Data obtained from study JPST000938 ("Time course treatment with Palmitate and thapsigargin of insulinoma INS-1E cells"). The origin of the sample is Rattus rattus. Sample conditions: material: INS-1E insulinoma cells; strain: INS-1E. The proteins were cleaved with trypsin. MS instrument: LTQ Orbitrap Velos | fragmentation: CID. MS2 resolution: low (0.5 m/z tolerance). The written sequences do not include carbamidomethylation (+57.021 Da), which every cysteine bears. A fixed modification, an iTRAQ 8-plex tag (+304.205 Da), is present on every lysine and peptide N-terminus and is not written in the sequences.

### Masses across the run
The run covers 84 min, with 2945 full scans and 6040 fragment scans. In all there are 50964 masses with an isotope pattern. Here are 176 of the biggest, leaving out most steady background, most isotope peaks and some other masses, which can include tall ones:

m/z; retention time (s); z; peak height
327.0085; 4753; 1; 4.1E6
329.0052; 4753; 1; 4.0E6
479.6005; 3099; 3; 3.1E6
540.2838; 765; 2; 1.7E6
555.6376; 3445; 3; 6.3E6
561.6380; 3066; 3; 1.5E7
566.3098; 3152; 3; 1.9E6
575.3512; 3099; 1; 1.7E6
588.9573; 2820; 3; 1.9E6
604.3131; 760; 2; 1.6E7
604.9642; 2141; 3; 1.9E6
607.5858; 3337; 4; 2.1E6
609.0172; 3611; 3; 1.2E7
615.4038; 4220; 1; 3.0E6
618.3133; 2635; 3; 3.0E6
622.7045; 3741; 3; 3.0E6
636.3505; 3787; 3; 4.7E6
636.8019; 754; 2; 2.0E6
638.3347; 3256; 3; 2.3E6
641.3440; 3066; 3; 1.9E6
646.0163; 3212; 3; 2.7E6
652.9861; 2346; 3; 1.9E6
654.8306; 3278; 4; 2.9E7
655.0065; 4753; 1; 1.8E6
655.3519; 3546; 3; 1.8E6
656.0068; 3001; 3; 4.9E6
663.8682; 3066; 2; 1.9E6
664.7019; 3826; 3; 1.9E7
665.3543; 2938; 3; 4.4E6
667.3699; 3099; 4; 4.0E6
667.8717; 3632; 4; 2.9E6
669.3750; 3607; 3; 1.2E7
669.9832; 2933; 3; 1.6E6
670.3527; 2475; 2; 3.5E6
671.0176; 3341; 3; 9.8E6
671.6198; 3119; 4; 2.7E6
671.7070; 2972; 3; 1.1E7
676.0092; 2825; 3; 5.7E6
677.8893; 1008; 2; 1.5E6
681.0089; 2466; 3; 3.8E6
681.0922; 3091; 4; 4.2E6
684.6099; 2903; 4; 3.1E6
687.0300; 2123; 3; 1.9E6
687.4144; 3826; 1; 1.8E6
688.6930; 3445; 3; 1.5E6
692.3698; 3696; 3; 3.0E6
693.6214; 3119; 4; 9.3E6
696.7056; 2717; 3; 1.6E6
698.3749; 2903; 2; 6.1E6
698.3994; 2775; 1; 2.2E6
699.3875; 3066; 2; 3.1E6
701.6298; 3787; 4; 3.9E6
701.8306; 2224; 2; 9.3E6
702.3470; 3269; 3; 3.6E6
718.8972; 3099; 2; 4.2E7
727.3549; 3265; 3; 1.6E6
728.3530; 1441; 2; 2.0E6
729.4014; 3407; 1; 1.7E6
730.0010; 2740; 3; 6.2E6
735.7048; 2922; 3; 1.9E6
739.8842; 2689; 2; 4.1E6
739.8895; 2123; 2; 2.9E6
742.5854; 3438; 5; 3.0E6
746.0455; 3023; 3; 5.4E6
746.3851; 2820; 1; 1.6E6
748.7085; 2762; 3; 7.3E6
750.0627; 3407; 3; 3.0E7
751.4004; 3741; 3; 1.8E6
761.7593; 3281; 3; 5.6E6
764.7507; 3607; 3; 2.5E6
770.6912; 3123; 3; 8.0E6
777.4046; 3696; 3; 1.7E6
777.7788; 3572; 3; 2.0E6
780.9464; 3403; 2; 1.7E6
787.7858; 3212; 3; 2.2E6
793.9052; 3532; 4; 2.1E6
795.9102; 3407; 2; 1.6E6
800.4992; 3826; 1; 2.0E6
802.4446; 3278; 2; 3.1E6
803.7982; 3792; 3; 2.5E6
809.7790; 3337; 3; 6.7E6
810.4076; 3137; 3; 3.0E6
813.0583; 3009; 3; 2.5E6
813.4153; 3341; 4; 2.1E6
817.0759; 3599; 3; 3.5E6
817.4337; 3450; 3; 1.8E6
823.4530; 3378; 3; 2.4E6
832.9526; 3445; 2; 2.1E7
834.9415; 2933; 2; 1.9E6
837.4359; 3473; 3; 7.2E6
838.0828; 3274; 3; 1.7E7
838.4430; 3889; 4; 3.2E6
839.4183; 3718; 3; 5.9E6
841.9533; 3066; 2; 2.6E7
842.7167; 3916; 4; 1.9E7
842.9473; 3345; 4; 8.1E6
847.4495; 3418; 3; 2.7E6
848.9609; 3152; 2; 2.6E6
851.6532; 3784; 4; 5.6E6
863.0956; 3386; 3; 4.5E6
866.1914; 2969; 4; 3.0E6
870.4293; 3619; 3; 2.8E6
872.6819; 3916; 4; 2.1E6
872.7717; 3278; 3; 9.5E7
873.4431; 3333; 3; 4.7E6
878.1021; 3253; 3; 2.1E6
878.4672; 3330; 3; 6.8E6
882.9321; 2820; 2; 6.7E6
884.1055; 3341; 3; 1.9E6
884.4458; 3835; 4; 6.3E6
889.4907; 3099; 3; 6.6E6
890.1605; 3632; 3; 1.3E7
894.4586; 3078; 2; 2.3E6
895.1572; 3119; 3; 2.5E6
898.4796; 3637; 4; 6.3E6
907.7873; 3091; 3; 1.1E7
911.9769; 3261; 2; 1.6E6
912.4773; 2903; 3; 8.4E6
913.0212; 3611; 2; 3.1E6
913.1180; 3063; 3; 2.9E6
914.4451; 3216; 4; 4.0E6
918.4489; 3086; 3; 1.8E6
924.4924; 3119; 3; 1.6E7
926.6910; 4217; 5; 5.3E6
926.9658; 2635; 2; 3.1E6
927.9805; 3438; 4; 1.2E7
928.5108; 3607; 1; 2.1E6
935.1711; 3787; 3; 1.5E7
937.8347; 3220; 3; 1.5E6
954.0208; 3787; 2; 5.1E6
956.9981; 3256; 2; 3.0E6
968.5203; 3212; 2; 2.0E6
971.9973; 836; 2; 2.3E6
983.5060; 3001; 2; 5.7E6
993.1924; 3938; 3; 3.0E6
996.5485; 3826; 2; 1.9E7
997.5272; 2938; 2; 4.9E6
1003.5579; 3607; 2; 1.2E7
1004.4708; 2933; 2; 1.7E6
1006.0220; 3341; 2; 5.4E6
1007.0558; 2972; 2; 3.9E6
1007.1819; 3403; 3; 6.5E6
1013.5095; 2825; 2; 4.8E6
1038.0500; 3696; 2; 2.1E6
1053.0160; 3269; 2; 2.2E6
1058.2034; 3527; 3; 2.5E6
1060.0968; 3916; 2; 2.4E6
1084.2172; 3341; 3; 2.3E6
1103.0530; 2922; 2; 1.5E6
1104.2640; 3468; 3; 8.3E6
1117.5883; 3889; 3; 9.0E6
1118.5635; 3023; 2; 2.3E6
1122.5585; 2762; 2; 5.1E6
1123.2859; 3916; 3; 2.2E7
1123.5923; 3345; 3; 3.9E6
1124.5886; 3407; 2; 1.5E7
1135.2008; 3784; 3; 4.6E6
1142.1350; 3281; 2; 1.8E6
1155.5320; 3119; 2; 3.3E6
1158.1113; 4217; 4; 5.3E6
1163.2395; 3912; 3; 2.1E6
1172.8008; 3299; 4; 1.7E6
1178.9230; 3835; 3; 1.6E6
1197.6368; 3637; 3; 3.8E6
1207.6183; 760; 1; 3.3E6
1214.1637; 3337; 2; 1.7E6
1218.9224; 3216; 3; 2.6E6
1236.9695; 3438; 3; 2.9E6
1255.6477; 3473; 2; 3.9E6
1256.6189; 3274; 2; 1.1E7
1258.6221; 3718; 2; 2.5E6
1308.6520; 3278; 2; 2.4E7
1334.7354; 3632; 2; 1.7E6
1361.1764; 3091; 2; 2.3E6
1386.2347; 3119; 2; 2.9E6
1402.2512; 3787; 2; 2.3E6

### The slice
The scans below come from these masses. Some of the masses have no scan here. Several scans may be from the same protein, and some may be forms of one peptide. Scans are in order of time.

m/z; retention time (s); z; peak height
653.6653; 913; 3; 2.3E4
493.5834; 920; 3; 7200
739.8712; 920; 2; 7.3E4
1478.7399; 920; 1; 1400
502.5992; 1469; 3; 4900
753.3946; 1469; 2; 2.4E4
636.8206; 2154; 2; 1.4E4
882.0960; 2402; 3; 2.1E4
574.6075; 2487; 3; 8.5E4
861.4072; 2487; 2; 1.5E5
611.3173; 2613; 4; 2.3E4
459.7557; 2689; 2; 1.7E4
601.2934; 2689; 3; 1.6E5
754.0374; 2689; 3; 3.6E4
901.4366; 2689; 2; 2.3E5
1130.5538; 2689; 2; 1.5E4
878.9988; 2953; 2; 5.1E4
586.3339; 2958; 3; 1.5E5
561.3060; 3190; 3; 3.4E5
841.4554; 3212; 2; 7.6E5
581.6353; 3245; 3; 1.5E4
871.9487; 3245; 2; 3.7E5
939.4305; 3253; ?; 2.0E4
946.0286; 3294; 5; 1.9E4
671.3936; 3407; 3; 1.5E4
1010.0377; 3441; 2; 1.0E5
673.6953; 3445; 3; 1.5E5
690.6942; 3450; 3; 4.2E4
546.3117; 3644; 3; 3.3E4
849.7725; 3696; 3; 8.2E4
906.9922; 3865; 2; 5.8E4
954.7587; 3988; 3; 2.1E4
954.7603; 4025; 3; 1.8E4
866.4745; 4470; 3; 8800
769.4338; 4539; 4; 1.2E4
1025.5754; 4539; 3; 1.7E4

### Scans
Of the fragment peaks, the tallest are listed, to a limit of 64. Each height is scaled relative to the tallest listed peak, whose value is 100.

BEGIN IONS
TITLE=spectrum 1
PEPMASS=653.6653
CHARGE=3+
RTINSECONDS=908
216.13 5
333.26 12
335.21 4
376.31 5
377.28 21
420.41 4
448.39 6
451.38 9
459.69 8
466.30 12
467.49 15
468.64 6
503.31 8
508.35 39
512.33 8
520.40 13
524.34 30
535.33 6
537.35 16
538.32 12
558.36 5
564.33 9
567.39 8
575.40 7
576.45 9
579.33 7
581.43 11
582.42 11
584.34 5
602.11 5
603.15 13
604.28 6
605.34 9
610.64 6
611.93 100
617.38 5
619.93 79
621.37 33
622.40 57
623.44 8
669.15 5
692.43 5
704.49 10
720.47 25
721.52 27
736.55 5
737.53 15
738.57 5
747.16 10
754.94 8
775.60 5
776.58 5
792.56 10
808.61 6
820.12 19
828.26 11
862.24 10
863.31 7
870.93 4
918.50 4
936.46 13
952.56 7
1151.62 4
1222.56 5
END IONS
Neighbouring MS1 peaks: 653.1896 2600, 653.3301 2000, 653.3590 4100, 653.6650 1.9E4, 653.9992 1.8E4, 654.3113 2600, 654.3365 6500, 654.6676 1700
Peak assignments:
333.26 → y3 +TGR
737.53 → y6 +M[+15.9949]AW
808.61 → y7 +A
448.39 → y8++ +S
512.33 → y9++ +Q
936.46 → b6
1151.62 → b8 +QS
576.45 → b8++
1222.56 → b9 +A
611.93 → b9++
503.31 → y9-H2O++
918.50 → b6-H2O
567.39 → b8-H2O++
738.57 → y6 isotope
Interpretation: RGLM[+15.9949]GTQSAM[+15.9949]AWTGR
ID confidence: 0.30
Source protein: RCG53291 (rCG_53291, A6JMY5, Rattus norvegicus), if the peptide is right

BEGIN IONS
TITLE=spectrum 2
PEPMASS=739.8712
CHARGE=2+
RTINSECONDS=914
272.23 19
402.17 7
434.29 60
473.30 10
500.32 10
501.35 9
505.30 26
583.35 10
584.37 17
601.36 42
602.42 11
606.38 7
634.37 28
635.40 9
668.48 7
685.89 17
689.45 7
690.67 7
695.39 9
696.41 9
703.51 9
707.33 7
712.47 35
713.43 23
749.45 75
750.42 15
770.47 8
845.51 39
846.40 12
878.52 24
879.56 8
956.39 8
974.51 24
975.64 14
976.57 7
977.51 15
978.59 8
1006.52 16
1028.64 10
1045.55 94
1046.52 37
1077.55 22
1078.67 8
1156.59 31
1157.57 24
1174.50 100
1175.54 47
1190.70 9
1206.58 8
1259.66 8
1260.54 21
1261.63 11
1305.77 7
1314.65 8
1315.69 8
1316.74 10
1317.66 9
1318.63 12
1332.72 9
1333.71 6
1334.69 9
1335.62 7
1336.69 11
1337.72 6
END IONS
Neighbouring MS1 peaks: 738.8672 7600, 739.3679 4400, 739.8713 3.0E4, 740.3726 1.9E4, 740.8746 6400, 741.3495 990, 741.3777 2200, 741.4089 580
Peak assignments:
402.17 → y3 +INR
473.30 → y4 +A
601.36 → y5 +Q
845.51 → y7 +DE
974.51 → y8 +E
1045.55 → y9 +A
434.29 → b1 +E
505.30 → b2 +A
634.37 → b3 +E
749.45 → b4 +D
878.52 → b5 +E
1006.52 → b6 +Q
1077.55 → b7 +A
1190.70 → b8 +I
272.23 → y2-NH3
583.35 → y5-H2O
584.37 → y5-NH3
606.38 → a3
602.42 → y5 isotope
635.40 → b3 isotope
750.42 → b4 isotope
846.40 → y7 isotope
879.56 → b5 isotope
975.64 → y8 isotope
1046.52 → y9 isotope
1078.67 → b7 isotope
Interpretation: EAEDEQAINR
ID confidence: 0.99
Source protein: HEAT repeat-containing protein 1 (Heatr1, M0R3U0, Rattus norvegicus)

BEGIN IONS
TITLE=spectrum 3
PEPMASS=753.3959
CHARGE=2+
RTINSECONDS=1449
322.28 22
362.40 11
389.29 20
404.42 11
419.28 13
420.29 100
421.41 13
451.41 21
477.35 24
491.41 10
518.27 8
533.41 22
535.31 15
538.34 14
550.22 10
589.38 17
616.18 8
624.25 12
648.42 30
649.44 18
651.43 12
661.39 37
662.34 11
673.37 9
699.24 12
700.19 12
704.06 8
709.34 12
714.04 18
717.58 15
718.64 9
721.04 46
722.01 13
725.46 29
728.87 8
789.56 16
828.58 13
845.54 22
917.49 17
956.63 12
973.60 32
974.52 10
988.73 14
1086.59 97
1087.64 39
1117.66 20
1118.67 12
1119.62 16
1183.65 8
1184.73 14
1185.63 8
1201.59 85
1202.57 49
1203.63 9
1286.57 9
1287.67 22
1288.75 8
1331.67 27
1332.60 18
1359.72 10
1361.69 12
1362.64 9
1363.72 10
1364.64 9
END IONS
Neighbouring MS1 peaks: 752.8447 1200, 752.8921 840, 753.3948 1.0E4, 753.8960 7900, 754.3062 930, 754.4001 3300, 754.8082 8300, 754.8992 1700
Peak assignments:
389.29 → y3 +VDR
518.27 → y4 +E
589.38 → y5 +A
845.54 → y7 +QQ
973.60 → y8 +Q
1086.59 → y9 +L
420.29 → b1 +D
533.41 → b2 +L
661.39 → b3 +Q
789.56 → b4 +Q
917.49 → b5 +Q
988.73 → b6 +A
1117.66 → b7 +E
1331.67 → b9 +VD
421.41 → b1 isotope
662.34 → b3 isotope
974.52 → y8 isotope
1087.64 → y9 isotope
1118.67 → b7 isotope
1332.60 → b9 isotope
Interpretation: DLQQQAEVDR
ID confidence: 0.99
Source protein: Receptor-type tyrosine-protein phosphatase N2 (Ptprn2, Q63475, Rattus norvegicus)

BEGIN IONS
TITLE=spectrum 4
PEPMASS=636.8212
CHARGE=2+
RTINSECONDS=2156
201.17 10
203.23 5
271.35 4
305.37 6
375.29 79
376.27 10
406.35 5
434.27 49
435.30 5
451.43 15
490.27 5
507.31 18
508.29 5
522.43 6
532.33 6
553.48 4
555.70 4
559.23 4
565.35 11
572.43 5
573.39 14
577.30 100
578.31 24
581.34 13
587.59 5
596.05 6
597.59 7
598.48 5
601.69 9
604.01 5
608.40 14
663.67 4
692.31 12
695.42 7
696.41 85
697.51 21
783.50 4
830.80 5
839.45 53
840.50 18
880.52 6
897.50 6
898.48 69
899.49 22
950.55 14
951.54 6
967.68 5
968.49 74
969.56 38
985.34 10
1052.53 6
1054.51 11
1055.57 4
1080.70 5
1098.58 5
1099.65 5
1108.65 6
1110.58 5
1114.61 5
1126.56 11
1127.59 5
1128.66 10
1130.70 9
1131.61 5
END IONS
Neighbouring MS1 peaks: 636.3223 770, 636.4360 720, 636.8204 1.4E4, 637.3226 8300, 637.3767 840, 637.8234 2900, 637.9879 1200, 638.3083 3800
Peak assignments:
375.29 → y3 +SLR
490.27 → y4 +D
577.30 → y5 +S
692.31 → y6 +D
839.45 → y7 +F
434.27 → b1 +E
581.34 → b2 +F
696.41 → b3 +D
783.50 → b4 +S
898.48 → b5 +D
985.34 → b6 +S
1098.58 → b7 +L
559.23 → y5-H2O
880.52 → b5-H2O
406.35 → a1
553.48 → a2
376.27 → y3 isotope
435.30 → b1 isotope
578.31 → y5 isotope
697.51 → b3 isotope
840.50 → y7 isotope
899.49 → b5 isotope
Interpretation: EFDSDSLR
ID confidence: 0.99
Source protein: Ankyrin-3 (Ank3, O70511, Rattus norvegicus)

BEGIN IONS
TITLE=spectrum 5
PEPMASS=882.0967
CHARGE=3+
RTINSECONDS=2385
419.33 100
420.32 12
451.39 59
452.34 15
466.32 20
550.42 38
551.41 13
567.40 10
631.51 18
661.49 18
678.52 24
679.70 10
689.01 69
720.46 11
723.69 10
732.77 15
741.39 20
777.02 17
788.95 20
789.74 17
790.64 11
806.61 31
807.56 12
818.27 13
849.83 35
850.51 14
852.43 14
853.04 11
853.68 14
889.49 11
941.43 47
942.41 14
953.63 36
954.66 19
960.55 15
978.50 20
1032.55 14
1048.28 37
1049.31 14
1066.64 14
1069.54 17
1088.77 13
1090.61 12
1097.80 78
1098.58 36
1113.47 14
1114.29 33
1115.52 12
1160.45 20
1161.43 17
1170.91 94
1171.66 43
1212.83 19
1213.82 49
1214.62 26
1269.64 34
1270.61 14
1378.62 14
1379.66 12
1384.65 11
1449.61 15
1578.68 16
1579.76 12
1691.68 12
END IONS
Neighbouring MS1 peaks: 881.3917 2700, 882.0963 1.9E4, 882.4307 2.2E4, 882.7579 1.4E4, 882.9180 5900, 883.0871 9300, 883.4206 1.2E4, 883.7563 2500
Peak assignments:
451.39 → y1 +K
550.42 → y2 +V
678.52 → y3 +Q
806.61 → y4 +Q
953.63 → y5 +M[+15.9949]
1066.64 → y6 +L
1113.47 → y18++
419.33 → b1 +N
720.46 → b4 +PGM[+15.9949]
1378.62 → b11
1449.61 → b12 +A
1578.68 → b13 +E
1691.68 → b14 +L
1048.28 → b17++ +M[+15.9949]QQ
1097.80 → b18++ +V
661.49 → y3-NH3
1088.77 → b18-H2O++
420.32 → b1 isotope
452.34 → y1 isotope
551.41 → y2 isotope
679.70 → y3 isotope
807.56 → y4 isotope
954.66 → y5 isotope
1379.66 → b11 isotope
1579.76 → b13 isotope
Interpretation: NPGM[+15.9949]GNGDDEAAELM[+15.9949]QQVK
ID confidence: 0.98
Source protein: Microtubule-associated protein RP/EB family member 1 (Mapre1, Q66HR2, Rattus norvegicus)

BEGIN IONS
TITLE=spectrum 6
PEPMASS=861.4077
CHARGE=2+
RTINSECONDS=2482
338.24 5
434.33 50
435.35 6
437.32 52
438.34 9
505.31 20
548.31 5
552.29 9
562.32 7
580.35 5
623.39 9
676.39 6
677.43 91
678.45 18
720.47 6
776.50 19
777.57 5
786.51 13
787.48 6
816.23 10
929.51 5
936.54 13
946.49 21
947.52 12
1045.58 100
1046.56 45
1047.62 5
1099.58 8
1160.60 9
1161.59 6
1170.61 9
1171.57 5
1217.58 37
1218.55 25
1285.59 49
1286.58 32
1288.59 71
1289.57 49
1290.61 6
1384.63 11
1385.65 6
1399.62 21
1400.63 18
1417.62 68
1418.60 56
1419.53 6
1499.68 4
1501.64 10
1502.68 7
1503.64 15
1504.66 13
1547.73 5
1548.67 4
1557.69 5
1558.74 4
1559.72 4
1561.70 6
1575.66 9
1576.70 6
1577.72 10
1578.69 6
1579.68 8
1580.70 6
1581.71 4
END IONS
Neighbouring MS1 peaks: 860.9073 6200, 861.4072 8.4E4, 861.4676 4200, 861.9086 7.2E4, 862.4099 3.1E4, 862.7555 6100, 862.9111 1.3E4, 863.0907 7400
Peak assignments:
338.24 → y2 +YR
437.32 → y3 +V
552.29 → y4 +D
623.39 → y5 +A
786.51 → y6 +Y
946.49 → y7 +C
1045.58 → y8 +V
1160.60 → y9 +D
1217.58 → y10 +G
1288.59 → y11 +A
434.33 → b1 +E
505.31 → b2 +A
562.32 → b3 +G
677.43 → b4 +D
776.50 → b5 +V
936.54 → b6 +C
1099.58 → b7 +Y
1170.61 → b8 +A
1285.59 → b9 +D
1384.63 → b10 +V
1547.73 → b11 +Y
929.51 → y7-NH3
435.35 → b1 isotope
438.34 → y3 isotope
678.45 → b4 isotope
777.57 → b5 isotope
787.48 → y6 isotope
947.52 → y7 isotope
1046.56 → y8 isotope
1161.59 → y9 isotope
1171.57 → b8 isotope
1218.55 → y10 isotope
1286.58 → b9 isotope
1289.57 → y11 isotope
1385.65 → b10 isotope
1548.67 → b11 isotope
Interpretation: EAGDVCYADVYR
ID confidence: 0.99
Source protein: Serine/arginine-rich splicing factor 1 (Srsf1, A0A8I6GMR8, Rattus norvegicus)

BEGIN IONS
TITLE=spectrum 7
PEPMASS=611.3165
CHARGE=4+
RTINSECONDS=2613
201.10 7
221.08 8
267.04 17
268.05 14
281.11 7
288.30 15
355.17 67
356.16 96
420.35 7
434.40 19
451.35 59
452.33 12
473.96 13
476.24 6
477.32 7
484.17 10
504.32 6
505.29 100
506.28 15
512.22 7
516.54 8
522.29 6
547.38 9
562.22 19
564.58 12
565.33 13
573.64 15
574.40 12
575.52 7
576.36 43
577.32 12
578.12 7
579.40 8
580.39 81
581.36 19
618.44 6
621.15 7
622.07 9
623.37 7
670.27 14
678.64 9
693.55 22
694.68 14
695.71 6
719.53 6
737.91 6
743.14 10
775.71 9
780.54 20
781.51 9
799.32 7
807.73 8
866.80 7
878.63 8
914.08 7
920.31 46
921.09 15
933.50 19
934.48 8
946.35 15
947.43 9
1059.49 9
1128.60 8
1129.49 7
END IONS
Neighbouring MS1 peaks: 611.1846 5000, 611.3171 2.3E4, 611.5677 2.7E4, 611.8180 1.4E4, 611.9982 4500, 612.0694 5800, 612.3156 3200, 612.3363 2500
Peak assignments:
451.35 → y1 +K
580.39 → y2 +E
693.55 → y3 +L
780.54 → y4 +S
678.64 → y9++
743.14 → y10++ +E
807.73 → y11++ +E
920.31 → y13++ +PQ
505.29 → b2 +EA
775.71 → b11++
477.32 → a2
576.36 → a3
434.40 → b1 or y1-NH3
452.33 → y1 isotope
506.28 → b2 isotope
581.36 → y2 isotope
781.51 → y4 isotope
Interpretation: EAVPQEEGEEM[+15.9949]ISLEK
ID confidence: 0.80
Source protein: Nuclear autoantigenic sperm protein (Nasp, Q66HD3, Rattus norvegicus), if the peptide is right

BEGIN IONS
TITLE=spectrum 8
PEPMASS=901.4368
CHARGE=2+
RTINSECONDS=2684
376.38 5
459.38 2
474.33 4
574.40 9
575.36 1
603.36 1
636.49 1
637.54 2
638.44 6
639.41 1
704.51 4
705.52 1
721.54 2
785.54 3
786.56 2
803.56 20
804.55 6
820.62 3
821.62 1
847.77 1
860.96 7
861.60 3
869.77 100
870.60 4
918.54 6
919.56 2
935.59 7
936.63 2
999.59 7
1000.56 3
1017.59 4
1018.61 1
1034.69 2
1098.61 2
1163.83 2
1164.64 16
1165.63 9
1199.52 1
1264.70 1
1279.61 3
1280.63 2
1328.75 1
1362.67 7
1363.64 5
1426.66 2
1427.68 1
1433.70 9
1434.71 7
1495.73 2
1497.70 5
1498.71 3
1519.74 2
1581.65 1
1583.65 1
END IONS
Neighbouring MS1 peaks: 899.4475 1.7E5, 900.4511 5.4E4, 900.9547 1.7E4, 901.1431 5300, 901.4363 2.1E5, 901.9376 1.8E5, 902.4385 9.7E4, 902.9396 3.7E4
Peak assignments:
474.33 → y4
603.36 → y5 +E
704.51 → y6 +T
803.56 → y7 +V
918.54 → y8 +D
1017.59 → y9 +V
1164.64 → y10 +F
1279.61 → y11 +D
1426.66 → y12 +M[+15.9949]
376.38 → b1 +A
638.44 → b3 +M[+15.9949]D
1098.61 → b7
1328.75 → b9 +TE
639.41 → b3 isotope
705.52 → y6 isotope
804.55 → y7 isotope
919.56 → y8 isotope
1018.61 → y9 isotope
1165.63 → y10 isotope
1280.63 → y11 isotope
1427.68 → y12 isotope
Interpretation: AM[+15.9949]DFVDVTENNAR
ID confidence: 0.99
Source protein: Glutamine amidotransferase-like class 1 domain-containing protein 1 (Gatd1, M0R4Z8, Rattus norvegicus)

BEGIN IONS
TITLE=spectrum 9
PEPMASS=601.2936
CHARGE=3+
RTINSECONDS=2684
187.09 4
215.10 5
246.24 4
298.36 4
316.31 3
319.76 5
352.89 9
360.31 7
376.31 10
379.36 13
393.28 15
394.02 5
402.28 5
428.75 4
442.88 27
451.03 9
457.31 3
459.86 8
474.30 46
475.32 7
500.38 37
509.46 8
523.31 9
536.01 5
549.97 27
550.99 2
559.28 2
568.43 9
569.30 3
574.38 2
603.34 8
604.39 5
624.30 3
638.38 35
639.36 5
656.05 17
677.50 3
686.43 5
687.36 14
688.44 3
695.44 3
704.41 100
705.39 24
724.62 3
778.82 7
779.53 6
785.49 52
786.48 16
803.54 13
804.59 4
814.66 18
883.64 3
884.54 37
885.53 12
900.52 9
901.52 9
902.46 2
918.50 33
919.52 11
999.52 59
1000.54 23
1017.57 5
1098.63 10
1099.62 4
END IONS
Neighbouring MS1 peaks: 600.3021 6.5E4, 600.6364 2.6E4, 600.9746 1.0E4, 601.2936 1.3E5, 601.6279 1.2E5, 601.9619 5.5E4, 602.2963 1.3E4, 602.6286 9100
Same neutral mass as scan 8, in a different charge state and at about the same time. Recurring here: scan 8's b3, b7, y4, y5, y6, y7, y8 and y9.
Peak assignments:
246.24 → y2 +AR
360.31 → y3 +N
474.30 → y4 +N
603.34 → y5 +E
704.41 → y6 +T
352.89 → y6++
803.54 → y7 +V
402.28 → y7++
918.50 → y8 +D
459.86 → y8++
1017.57 → y9 +V
509.46 → y9++
376.31 → b1 +A
523.31 → b2 +M[+15.9949]
638.38 → b3 +D
785.49 → b4 +F
884.54 → b5 +V
442.88 → b5++
999.52 → b6 +D
500.38 → b6++
1098.63 → b7 +V
549.97 → b7++
814.66 → b12++
457.31 → y4-NH3
686.43 → y6-H2O
687.36 → y6-NH3
900.52 → y8-H2O
656.05 → b9-H2O++
393.28 → y7-H2O++ or b4++
475.32 → y4 isotope
639.36 → b3 isotope
688.44 → y6-NH3 isotope
705.39 → y6 isotope
786.48 → b4 isotope
804.59 → y7 isotope
885.53 → b5 isotope
919.52 → y8 isotope
1000.54 → b6 isotope
1099.62 → b7 isotope
Interpretation: AM[+15.9949]DFVDVTENNAR
ID confidence: 0.99
Source protein: Glutamine amidotransferase-like class 1 domain-containing protein 1 (Gatd1, M0R4Z8, Rattus norvegicus)

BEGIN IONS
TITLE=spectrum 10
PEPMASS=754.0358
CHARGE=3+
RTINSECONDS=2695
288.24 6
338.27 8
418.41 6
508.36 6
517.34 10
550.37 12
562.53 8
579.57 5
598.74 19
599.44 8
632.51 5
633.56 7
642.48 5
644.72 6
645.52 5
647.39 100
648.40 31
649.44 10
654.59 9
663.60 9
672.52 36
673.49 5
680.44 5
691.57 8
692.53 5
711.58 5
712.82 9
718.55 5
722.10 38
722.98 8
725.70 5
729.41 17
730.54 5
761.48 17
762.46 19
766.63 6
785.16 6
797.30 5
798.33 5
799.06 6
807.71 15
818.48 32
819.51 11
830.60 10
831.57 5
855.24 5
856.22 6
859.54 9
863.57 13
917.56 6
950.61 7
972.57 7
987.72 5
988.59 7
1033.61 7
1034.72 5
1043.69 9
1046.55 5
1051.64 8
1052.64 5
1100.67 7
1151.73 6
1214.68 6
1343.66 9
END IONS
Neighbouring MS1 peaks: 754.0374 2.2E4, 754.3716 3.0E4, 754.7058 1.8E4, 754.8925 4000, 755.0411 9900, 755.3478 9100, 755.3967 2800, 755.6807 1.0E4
Peak assignments:
338.27 → y2 +YR
550.37 → y4 +PD
647.39 → y5 +P
761.48 → y6 +N
818.48 → y7 +G
917.56 → y8 +V
1046.55 → y9 +E
418.41 → b1 +I
691.57 → b4 +DSA
762.46 → b5 +A
863.57 → b6 +T
950.61 → b7 +S
1051.64 → b8 +T
1214.68 → b9 +Y
1343.66 → b10 +E
672.52 → b10++
722.10 → b11++ +V
807.71 → b13++ +GN
1043.69 → b17++
1033.61 → b8-H2O
663.60 → b10-H2O++
648.40 → y5 isotope
819.51 → y7 isotope
1052.64 → b8 isotope
Interpretation: IDSAATSTYEVGNPPDYR
ID confidence: 0.99
Source protein: Low molecular weight phosphotyrosine protein phosphatase (Acp1, P41498, Rattus norvegicus)

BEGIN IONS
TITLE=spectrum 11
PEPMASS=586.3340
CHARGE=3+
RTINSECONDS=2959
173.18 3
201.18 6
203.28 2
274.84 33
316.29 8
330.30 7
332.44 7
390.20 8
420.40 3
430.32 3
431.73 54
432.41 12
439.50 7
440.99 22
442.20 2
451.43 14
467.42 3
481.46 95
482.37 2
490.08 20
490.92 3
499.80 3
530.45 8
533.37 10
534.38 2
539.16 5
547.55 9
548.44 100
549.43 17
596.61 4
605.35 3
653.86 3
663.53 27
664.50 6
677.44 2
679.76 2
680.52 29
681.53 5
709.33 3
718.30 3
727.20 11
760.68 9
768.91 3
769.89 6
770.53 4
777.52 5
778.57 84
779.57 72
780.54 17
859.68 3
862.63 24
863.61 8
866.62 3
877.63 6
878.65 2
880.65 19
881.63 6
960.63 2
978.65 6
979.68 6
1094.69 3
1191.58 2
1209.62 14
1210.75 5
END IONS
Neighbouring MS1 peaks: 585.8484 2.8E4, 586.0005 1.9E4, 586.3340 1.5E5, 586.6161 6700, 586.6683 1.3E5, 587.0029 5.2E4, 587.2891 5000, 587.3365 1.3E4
Peak assignments:
451.43 → y1 +K
548.44 → y2 +P
274.84 → y2++
663.53 → y3 +D
332.44 → y3++
778.57 → y4 +D
877.63 → y5 +V
439.50 → y5++
978.65 → y6 +T
490.08 → y6++
420.40 → b1 +D
533.37 → b2 +L
680.52 → b3 +F
880.65 → b5 +VT
440.99 → b5++
979.68 → b6 +V
1094.69 → b7 +D
1209.62 → b8 +D
605.35 → b8++
653.86 → b9++ +P
960.63 → y6-H2O
862.63 → b5-H2O
431.73 → b5-H2O++
534.38 → b2 isotope
549.43 → y2 isotope
664.50 → y3 isotope
681.53 → b3 isotope
863.61 → b5-H2O isotope
878.65 → y5 isotope
881.63 → b5 isotope
1210.75 → b8 isotope
Interpretation: DLFVTVDDPK
ID confidence: 0.99
Source protein: Sorting nexin-30 (Snx30, A0A0G2JUF2, Rattus norvegicus)

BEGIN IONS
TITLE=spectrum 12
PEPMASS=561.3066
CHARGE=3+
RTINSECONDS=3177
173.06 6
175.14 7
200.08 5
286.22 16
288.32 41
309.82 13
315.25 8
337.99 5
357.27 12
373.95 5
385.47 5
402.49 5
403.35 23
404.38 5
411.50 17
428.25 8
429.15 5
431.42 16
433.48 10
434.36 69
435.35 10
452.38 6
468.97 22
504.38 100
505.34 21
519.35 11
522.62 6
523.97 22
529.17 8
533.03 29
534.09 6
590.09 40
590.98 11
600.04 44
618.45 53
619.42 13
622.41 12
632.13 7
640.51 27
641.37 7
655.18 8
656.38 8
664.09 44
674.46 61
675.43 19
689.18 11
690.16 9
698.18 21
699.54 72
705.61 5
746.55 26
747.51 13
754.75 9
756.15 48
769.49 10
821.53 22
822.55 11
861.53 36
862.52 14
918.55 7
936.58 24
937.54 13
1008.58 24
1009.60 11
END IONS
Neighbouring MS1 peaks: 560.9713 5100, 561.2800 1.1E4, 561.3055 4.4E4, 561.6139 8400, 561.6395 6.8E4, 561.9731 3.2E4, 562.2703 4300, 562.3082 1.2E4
Peak assignments: -
Interpretation: no reliable match

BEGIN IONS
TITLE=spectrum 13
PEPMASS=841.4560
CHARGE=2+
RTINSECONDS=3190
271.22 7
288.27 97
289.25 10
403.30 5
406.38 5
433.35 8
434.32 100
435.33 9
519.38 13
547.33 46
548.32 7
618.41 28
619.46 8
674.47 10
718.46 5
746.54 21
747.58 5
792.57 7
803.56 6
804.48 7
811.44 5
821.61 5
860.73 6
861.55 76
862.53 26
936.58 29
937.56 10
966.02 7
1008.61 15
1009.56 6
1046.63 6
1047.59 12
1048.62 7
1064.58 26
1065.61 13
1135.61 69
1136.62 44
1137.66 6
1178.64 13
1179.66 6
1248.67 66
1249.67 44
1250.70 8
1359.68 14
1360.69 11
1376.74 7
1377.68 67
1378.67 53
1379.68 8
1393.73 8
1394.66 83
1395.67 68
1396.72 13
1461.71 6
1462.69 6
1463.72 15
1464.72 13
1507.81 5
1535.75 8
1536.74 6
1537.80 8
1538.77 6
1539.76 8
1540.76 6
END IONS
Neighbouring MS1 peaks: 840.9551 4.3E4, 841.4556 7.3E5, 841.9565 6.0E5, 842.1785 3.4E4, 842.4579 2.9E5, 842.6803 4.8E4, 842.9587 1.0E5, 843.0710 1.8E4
Peak assignments:
548.32 → y4
936.58 → y8
1064.58 → y9 +Q
1135.61 → y10 +A
1248.67 → y11 +L
547.33 → b2 +EL
618.41 → b3 +A
746.54 → b4 +Q
803.56 → b5 +G
1376.74 → b10
1507.81 → b11 +M
288.27 → y2-H2O
1047.59 → y9-NH3
1046.63 → b7-NH3
1359.68 → b10-NH3
406.38 → a1
519.38 → a2
718.46 → a4
434.32 → b1 or y3
747.58 → b4 isotope
937.56 → y8 isotope
1048.62 → y9-NH3 isotope
1065.61 → y9 isotope
1136.62 → y10 isotope
1249.67 → y11 isotope
1360.69 → b10-NH3 isotope
Interpretation: ELAQGFLANQMR
ID confidence: 0.98
Source protein: RB1-inducible coiled-coil protein 1 (Rb1cc1, D3ZHK4, Rattus norvegicus)

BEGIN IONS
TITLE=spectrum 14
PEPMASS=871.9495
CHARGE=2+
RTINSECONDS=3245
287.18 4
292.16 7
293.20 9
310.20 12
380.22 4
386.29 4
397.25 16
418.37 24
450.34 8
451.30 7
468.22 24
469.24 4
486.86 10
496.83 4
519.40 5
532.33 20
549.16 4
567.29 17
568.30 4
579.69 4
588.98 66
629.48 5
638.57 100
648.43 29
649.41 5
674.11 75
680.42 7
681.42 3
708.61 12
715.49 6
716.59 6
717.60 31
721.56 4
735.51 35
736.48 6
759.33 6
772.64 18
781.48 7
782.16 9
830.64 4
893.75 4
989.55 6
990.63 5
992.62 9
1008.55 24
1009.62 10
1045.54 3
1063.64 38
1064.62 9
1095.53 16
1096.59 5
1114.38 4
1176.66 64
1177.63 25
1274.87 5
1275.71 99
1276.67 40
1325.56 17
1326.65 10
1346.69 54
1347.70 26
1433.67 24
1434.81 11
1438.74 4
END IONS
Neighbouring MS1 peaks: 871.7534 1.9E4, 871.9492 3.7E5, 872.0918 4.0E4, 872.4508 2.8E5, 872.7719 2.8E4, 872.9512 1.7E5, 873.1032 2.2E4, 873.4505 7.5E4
Peak assignments:
310.20 → y2 +QY
397.25 → y3 +S
468.22 → y4 +A
567.29 → y5 +V
680.42 → y6 +L
1008.55 → y9 +PCA
1095.53 → y10 +S
1325.56 → y12 +TE
418.37 → b1 +L
519.40 → b2 +T
648.43 → b3 +E
735.51 → b4 +S
992.62 → b6 +PC
1063.64 → b7 +A
1176.66 → b8 +L
1275.71 → b9 +V
1346.69 → b10 +A
1433.67 → b11 +S
292.16 → y2-H2O
293.20 → y2-NH3
380.22 → y3-NH3
1045.54 → b7-H2O
469.24 → y4 isotope
568.30 → y5 isotope
649.41 → b3 isotope
681.42 → y6 isotope
736.48 → b4 isotope
1009.62 → y9 isotope
1064.62 → b7 isotope
1096.59 → y10 isotope
1177.63 → b8 isotope
1276.67 → b9 isotope
1326.65 → y12 isotope
1347.70 → b10 isotope
1434.81 → b11 isotope
Interpretation: LTESPCALVASQY
ID confidence: 0.99
Source protein: Endoplasmin (Hsp90b1, Q66HD0, Rattus norvegicus)

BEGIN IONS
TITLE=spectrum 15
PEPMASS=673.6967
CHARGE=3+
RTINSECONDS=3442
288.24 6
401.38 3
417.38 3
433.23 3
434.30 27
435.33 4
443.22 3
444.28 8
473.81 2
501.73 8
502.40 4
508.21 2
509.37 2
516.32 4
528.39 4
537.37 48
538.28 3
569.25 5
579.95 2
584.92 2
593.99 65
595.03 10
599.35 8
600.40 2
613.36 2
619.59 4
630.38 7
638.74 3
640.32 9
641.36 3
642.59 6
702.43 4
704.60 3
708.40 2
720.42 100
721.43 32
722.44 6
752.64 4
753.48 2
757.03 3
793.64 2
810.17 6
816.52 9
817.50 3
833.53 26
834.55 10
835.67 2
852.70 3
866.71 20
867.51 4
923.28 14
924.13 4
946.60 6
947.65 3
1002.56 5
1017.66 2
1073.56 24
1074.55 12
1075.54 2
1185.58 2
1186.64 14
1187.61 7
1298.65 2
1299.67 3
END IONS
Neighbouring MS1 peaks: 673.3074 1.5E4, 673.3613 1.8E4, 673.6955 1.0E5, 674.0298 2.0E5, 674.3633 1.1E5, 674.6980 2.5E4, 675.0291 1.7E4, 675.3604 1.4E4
Peak assignments:
288.24 → y2 +LR
401.38 → y3 +L
516.32 → y4 +D
720.42 → y6 +GM[+15.9949]
833.53 → y7 +L
946.60 → y8 +L
473.81 → y8++
1017.66 → y9 +A
793.64 → y15++
434.30 → b1 +E
630.38 → b3 +PV
816.52 → b5 +GE
1002.56 → b7 +GE
501.73 → b7++
1073.56 → b8 +A
537.37 → b8++
1186.64 → b9 +L
593.99 → b9++
1299.67 → b10 +L
866.71 → b14++
923.28 → b15++ +L
702.43 → y6-H2O
435.33 → b1 isotope
721.43 → y6 isotope
817.50 → b5 isotope
834.55 → y7 isotope
947.65 → y8 isotope
1074.55 → b8 isotope
1187.61 → b9 isotope
Interpretation: EPVGEGEALLGM[+15.9949]DLLR
ID confidence: 0.99
Source protein: Secernin-2 (Scrn2, Q6AYR8, Rattus norvegicus)

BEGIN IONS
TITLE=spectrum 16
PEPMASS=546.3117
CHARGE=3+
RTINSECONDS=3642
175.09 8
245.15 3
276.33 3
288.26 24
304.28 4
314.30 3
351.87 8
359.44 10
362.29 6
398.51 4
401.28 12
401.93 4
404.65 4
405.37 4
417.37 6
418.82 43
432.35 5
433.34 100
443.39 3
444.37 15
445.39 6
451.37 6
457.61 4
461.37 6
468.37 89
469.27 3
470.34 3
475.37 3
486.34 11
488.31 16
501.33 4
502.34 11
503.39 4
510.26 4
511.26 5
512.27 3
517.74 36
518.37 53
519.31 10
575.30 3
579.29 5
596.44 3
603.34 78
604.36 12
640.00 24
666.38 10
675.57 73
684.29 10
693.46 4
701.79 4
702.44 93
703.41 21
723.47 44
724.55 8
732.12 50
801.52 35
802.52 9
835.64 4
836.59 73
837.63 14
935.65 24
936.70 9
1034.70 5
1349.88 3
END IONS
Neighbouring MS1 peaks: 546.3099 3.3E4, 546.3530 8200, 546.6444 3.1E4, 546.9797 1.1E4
Peak assignments:
175.09 → y1 +R
288.26 → y2 +I
359.44 → y3 +A
488.31 → y4 +E
603.34 → y5 +D
702.44 → y6 +V
351.87 → y6++
801.52 → y7 +V
401.28 → y7++
486.34 → y9++ +GI
723.47 → b4
836.59 → b5 +I
418.82 → b5++
935.65 → b6 +V
468.37 → b6++
1034.70 → b7 +V
517.74 → b7++
575.30 → b8++ +D
640.00 → b9++ +E
1349.88 → b10 +A
675.57 → b10++
732.12 → b11++ +I
470.34 → y4-H2O
501.33 → b2-H2O
502.34 → b2-NH3
666.38 → b3 or b10-H2O++
503.39 → b2-NH3 isotope
604.36 → y5 isotope
703.41 → y6 isotope
724.55 → b4 isotope
802.52 → y7 isotope
837.63 → b5 isotope
936.70 → b6 isotope
Interpretation: DVFGIVVDEAIR
ID confidence: 0.99
Source protein: Cysteine sulfinic acid decarboxylase (Csad, Q64611, Rattus norvegicus)

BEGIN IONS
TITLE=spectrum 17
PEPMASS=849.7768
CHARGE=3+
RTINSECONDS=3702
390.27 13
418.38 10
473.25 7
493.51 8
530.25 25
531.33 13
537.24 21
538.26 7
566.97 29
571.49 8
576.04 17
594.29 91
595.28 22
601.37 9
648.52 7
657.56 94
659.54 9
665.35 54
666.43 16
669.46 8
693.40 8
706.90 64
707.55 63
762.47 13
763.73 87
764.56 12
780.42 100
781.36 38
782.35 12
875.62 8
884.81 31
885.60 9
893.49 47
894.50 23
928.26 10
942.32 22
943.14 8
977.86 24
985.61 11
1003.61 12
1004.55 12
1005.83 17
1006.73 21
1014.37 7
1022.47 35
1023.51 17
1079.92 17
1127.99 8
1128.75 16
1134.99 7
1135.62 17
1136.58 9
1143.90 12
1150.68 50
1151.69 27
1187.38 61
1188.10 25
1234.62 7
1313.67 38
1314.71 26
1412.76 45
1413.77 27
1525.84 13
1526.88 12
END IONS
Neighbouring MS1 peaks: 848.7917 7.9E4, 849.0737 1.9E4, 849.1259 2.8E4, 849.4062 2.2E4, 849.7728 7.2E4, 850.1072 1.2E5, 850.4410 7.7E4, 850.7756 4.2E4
Peak assignments:
390.27 → y3 +QSR
537.24 → y4 +M[+15.9949]
594.29 → y5 +G
665.35 → y6 +A
780.42 → y7 +D
893.49 → y8 +L
1022.47 → y9 +E
1135.62 → y10 +I
1234.62 → y11 +V
418.38 → b1 +L
659.54 → b3 +LQ
1003.61 → b6 +QDT
1150.68 → b7 +F
576.04 → b7++
1313.67 → b8 +Y
657.56 → b8++
1412.76 → b9 +V
706.90 → b9++
1525.84 → b10 +I
763.73 → b10++
884.81 → b12++ +EL
942.32 → b13++ +D
977.86 → b14++ +A
1079.92 → b16++ +GM[+15.9949]
1143.90 → b17++ +Q
1187.38 → b18++ +S
985.61 → b6-H2O
875.62 → b12-H2O++
538.26 → y4 isotope
595.28 → y5 isotope
666.43 → y6 isotope
781.36 → y7 isotope
894.50 → y8 isotope
1023.51 → y9 isotope
1136.58 → y10 isotope
1151.69 → b7 isotope
1314.71 → b8 isotope
1413.77 → b9 isotope
1526.88 → b10 isotope
Interpretation: LLQQDTFYVIELDAGM[+15.9949]QSR
ID confidence: 0.99
Source protein: Kalirin (Kalrn, P97924, Rattus norvegicus)

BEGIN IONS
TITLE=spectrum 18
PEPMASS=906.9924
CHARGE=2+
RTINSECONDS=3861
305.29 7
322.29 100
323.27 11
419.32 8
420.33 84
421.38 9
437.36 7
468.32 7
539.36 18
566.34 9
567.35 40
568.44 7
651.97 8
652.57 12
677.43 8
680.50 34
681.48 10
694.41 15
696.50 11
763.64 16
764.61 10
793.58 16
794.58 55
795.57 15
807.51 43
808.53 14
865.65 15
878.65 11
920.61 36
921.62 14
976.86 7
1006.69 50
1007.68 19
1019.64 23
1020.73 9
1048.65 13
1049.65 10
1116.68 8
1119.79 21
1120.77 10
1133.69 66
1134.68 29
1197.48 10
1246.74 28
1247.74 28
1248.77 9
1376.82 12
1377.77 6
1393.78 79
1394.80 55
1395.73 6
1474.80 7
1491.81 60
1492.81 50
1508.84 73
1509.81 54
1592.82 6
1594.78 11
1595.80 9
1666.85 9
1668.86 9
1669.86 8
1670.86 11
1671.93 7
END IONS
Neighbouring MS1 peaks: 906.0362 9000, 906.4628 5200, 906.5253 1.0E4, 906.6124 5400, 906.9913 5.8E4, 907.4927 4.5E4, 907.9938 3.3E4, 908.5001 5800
Peak assignments:
322.29 → y2 +FR
437.36 → y3 +D
566.34 → y4 +E
694.41 → y5 +Q
807.51 → y6 +L
920.61 → y7 +I
1019.64 → y8 +V
1133.69 → y9 +N
1246.74 → y10 +I
1393.78 → y11 +F
420.33 → b1 +D
567.35 → b2 +F
680.50 → b3 +I
794.58 → b4 +N
1006.69 → b6 +VI
1119.79 → b7 +L
1376.82 → b9 +QE
1491.81 → b10 +D
305.29 → y2-NH3
419.32 → y3-H2O
677.43 → y5-NH3
1116.68 → y9-NH3
1474.80 → b10-NH3
539.36 → a2
652.57 → a3
865.65 → a5
421.38 → b1 isotope
568.44 → b2 isotope
681.48 → b3 isotope
795.57 → b4 isotope
808.53 → y6 isotope
921.62 → y7 isotope
1007.68 → b6 isotope
1020.73 → y8 isotope
1120.77 → b7 isotope
1134.68 → y9 isotope
1377.77 → b9 isotope
1394.80 → y11 isotope
1492.81 → b10 isotope
Interpretation: DFINVILQEDFR
ID confidence: 0.99
Source protein: Kalirin (Kalrn, P97924, Rattus norvegicus)

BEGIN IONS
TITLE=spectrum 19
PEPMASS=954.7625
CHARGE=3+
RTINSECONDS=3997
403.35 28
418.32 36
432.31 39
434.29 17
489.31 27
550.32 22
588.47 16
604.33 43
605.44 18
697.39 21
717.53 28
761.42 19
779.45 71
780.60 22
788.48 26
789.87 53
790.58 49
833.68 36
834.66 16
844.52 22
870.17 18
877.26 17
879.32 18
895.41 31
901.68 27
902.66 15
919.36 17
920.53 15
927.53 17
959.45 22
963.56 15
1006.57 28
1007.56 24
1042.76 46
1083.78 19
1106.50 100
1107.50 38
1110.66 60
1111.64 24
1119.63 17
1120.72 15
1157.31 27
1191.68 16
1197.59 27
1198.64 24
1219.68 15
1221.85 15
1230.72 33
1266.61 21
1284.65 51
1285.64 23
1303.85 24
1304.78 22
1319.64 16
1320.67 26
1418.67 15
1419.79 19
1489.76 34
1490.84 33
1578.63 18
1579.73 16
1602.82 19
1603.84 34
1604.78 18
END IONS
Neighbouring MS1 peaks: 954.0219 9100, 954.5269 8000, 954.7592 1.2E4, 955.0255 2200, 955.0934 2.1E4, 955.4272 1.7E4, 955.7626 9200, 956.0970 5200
Peak assignments:
403.35 → y5
550.32 → y6 +F
697.39 → y7 +F
844.52 → y8 +M[+15.9949]
959.45 → y9 +D
1106.50 → y10 +F
1219.68 → y11 +I
1578.63 → y14 +PM[+15.9949]D
789.87 → y14++
833.68 → y15++ +S
877.26 → y16++ +S
1042.76 → y19++ +PSF
434.29 → b1 +E
779.45 → b6
963.56 → b8 +PS
1110.66 → b9 +F
1197.59 → b10 +S
1284.65 → b11 +S
1083.78 → b18++
1157.31 → b19++ +F
1230.72 → b20++ +F
761.42 → b6-H2O
1266.61 → b11-H2O
870.17 → b15-H2O++
780.60 → b6 isotope
1107.50 → y10 isotope
1111.64 → b9 isotope
1198.64 → b10 isotope
1285.64 → b11 isotope
1579.73 → y14 isotope
Interpretation: EGGSGSPSFSSPM[+15.9949]DIFDM[+15.9949]FFGGGGR
ID confidence: 0.99
Source protein: DnaJ (Hsp40) homolog, subfamily A, member 4 (Dnaja4, Q4QR73, Rattus norvegicus)

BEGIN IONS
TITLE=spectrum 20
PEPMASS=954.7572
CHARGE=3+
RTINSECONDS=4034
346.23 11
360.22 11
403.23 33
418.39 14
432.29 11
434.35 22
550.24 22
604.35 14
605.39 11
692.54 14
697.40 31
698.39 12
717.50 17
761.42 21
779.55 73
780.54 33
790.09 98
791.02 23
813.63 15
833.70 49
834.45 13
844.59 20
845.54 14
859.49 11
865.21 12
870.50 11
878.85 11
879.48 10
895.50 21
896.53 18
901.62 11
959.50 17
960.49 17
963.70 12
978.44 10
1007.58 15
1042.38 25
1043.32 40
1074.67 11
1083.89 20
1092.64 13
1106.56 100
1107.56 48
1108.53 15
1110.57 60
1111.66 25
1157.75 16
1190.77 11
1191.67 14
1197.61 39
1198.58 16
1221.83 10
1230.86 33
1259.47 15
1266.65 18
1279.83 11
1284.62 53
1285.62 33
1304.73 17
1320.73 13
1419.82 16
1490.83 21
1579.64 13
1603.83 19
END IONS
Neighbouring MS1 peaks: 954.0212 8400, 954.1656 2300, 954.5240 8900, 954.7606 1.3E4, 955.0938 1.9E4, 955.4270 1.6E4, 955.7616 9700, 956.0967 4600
The same precursor as scan 19. Shared peaks include scan 19's y5, y6, y7, y9, y10, y14++, y15++ and y19++.
Peak assignments:
346.23 → y4
403.23 → y5 +G
550.24 → y6 +F
697.40 → y7 +F
959.50 → y9 +DM[+15.9949]
1106.56 → y10 +F
790.09 → y14++
833.70 → y15++ +S
1042.38 → y19++
434.35 → b1 +E
692.54 → b5
779.55 → b6 +S
1110.57 → b9 +PSF
1197.61 → b10 +S
1284.62 → b11 +S
878.85 → b15++
1230.86 → b20++
761.42 → b6-H2O
1092.64 → b9-H2O
1266.65 → b11-H2O
813.63 → b14-H2O++
1074.67 → b18-H2O++
698.39 → y7 isotope
780.54 → b6 isotope
1107.56 → y10 isotope
1111.66 → b9 isotope
1198.58 → b10 isotope
1285.62 → b11 isotope
Interpretation: EGGSGSPSFSSPM[+15.9949]DIFDM[+15.9949]FFGGGGR
ID confidence: 0.99
Source protein: DnaJ (Hsp40) homolog, subfamily A, member 4 (Dnaja4, Q4QR73, Rattus norvegicus)

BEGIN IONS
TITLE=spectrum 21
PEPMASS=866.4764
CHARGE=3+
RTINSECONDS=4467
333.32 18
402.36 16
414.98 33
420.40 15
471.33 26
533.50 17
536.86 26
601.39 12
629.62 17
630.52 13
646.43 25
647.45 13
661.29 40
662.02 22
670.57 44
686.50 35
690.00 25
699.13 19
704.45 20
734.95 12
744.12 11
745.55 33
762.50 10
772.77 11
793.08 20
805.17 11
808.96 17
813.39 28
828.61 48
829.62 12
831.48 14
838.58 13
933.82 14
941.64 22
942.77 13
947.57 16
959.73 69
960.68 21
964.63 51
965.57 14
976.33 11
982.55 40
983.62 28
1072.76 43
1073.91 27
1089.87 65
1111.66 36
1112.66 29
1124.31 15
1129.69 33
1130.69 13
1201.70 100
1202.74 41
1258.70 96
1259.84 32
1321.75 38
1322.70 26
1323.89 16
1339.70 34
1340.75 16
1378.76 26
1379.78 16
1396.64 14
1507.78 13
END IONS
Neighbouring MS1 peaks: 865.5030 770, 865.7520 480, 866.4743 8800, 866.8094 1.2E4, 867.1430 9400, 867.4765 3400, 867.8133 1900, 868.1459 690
Peak assignments:
333.32 → y3 +GTR
420.40 → y4 +S
704.45 → y7 +GNI
982.55 → y9 +DY
1129.69 → y10 +F
1339.70 → y12 +PI
670.57 → y12++
1396.64 → y13 +G
699.13 → y13++
646.43 → b3 +IDI
745.55 → b4 +V
959.73 → b6 +TL
1072.76 → b7 +L
1201.70 → b8 +E
1258.70 → b9 +G
734.95 → b11++ +PI
808.96 → b12++ +F
947.57 → b14++ +DY
976.33 → b15++ +G
1089.87 → b17++ +NI
402.36 → y4-H2O
690.00 → y13-H2O++
828.61 → b5-H2O
941.64 → b6-H2O
1124.31 → b18-H2O++
533.50 → y5 or b2
829.62 → b5-H2O isotope
942.77 → b6-H2O isotope
960.68 → b6 isotope
983.62 → y9 isotope
1073.91 → b7 isotope
1130.69 → y10 isotope
1202.74 → b8 isotope
1259.84 → b9 isotope
1340.75 → y12 isotope
Interpretation: IDIVTLLEGPIFDYGNISGTR
ID confidence: 0.99
Source protein: Ankyrin-3 (Ank3, O70511, Rattus norvegicus)

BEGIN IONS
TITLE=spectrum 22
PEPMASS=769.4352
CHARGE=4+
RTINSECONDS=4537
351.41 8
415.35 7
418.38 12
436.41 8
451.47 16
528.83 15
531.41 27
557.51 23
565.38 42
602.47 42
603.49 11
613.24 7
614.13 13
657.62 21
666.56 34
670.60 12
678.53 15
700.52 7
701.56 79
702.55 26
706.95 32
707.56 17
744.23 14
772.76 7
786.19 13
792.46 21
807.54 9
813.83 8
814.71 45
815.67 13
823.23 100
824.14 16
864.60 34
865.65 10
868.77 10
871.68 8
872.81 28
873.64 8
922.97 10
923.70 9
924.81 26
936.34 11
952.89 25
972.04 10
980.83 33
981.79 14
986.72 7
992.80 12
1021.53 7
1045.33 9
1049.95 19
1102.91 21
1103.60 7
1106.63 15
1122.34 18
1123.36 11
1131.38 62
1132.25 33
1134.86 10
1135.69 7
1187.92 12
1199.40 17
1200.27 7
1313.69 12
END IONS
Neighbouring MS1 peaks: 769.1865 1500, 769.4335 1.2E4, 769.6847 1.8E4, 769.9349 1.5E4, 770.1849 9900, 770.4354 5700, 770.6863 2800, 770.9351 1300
Peak assignments:
451.47 → y1 +K
565.38 → y2 +N
678.53 → y3 +L
415.35 → y4++ +E[+21.9819]
528.83 → y7++ +GIG
557.51 → y8++ +G
614.13 → y9++ +L
670.60 → y10++ +L
772.76 → y12++ +GF
823.23 → y13++ +T
872.81 → y14++ +V
922.97 → y15++ +T
980.83 → y16++ +D
1045.33 → y17++ +E
1102.91 → y18++ +D
1131.38 → y19++ +G
1187.92 → y20++ +I
418.38 → b1 +L
531.41 → b2 +I
602.47 → b3 +A
701.56 → b4 +V
351.41 → b4++
814.71 → b5 +I
871.68 → b6 +G
986.72 → b7 +D
666.56 → b10++ +EDT
868.77 → b14++
1199.40 → b21++
1313.69 → b10-H2O
786.19 → b13-H2O++
603.49 → b3 isotope
702.55 → b4 isotope
815.67 → b5 isotope
Interpretation: LIAVIGDEDTVTGFLLGGIGELNK, carrying a sodium ion in place of a proton (+21.982 Da) at an undetermined site
ID confidence: 0.90
Source protein: V-type proton ATPase subunit F (Atp6v1f, P50408, Rattus norvegicus)

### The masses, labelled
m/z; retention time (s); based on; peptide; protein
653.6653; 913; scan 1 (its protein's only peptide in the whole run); RGLM[+15.9949]GTQSAM[+15.9949]AWTGR (only a guess); RCG53291 (A6JMY5), if the peptide is right (rests on one peptide)
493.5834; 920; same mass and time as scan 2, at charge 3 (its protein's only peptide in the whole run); EAEDEQAINR; Heatr1 (rests on one peptide)
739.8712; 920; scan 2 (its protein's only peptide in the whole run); EAEDEQAINR; Heatr1 (rests on one peptide)
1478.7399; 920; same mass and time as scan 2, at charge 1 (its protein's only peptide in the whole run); EAEDEQAINR; Heatr1 (rests on one peptide)
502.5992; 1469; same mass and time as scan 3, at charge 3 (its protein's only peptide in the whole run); DLQQQAEVDR; Ptprn2 (rests on one peptide)
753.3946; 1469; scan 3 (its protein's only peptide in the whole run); DLQQQAEVDR; Ptprn2 (rests on one peptide)
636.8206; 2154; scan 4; EFDSDSLR; Ank3
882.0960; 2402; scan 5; NPGM[+15.9949]GNGDDEAAELM[+15.9949]QQVK; Mapre1
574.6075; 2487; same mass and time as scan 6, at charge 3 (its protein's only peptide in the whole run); EAGDVCYADVYR; Srsf1 (rests on one peptide)
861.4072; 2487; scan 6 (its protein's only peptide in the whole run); EAGDVCYADVYR; Srsf1 (rests on one peptide)
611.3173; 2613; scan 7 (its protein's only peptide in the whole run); EAVPQEEGEEM[+15.9949]ISLEK (uncertain); Nasp, if the peptide is right (rests on one peptide)
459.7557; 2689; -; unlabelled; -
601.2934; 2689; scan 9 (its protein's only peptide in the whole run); AM[+15.9949]DFVDVTENNAR; Gatd1 (rests on one peptide)
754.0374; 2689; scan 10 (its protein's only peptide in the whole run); IDSAATSTYEVGNPPDYR; Acp1 (rests on one peptide)
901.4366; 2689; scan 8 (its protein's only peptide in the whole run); AM[+15.9949]DFVDVTENNAR; Gatd1 (rests on one peptide)
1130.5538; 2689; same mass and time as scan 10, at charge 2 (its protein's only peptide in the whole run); IDSAATSTYEVGNPPDYR; Acp1 (rests on one peptide)
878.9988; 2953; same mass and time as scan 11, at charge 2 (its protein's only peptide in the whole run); DLFVTVDDPK; Snx30 (rests on one peptide)
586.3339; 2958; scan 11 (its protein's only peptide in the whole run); DLFVTVDDPK; Snx30 (rests on one peptide)
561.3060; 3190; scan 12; unlabelled; -
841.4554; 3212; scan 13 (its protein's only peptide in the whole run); ELAQGFLANQMR; Rb1cc1 (rests on one peptide)
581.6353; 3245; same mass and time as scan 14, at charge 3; LTESPCALVASQY; Hsp90b1
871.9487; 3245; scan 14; LTESPCALVASQY; Hsp90b1
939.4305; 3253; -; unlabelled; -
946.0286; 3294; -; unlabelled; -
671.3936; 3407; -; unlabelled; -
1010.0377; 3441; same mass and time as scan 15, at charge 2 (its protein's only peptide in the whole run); EPVGEGEALLGM[+15.9949]DLLR; Scrn2 (rests on one peptide)
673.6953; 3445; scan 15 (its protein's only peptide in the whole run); EPVGEGEALLGM[+15.9949]DLLR; Scrn2 (rests on one peptide)
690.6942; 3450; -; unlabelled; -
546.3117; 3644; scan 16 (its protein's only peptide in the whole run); DVFGIVVDEAIR; Csad (rests on one peptide)
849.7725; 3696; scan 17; LLQQDTFYVIELDAGM[+15.9949]QSR; Kalrn
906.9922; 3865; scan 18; DFINVILQEDFR; Kalrn
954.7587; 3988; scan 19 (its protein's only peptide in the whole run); EGGSGSPSFSSPM[+15.9949]DIFDM[+15.9949]FFGGGGR; Dnaja4 (rests on one peptide)
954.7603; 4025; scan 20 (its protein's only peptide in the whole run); EGGSGSPSFSSPM[+15.9949]DIFDM[+15.9949]FFGGGGR; Dnaja4 (rests on one peptide)
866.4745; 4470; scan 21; IDIVTLLEGPIFDYGNISGTR; Ank3
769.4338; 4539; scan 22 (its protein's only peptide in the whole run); LIAVIGDEDTVTGFLLGGIGELNK with a sodium ion in place of a proton (+21.982 Da); the site is not settled; Atp6v1f (rests on one peptide)
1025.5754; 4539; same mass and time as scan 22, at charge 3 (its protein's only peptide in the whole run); LIAVIGDEDTVTGFLLGGIGELNK + a sodium ion in place of a proton (+21.982 Da) (site open); Atp6v1f (rests on one peptide)

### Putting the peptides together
- Scans 4 and 21: 2 peptides of Ankyrin-3 (Ank3, O70511, Rattus norvegicus). These scans cover residues 962-969 and 2410-2430 of its 2622 residues.
- Scans 17 and 18: 2 peptides of Kalirin (Kalrn, P97924, Rattus norvegicus). These scans cover residues 2095-2113 and 2886-2897 of its 2959 residues.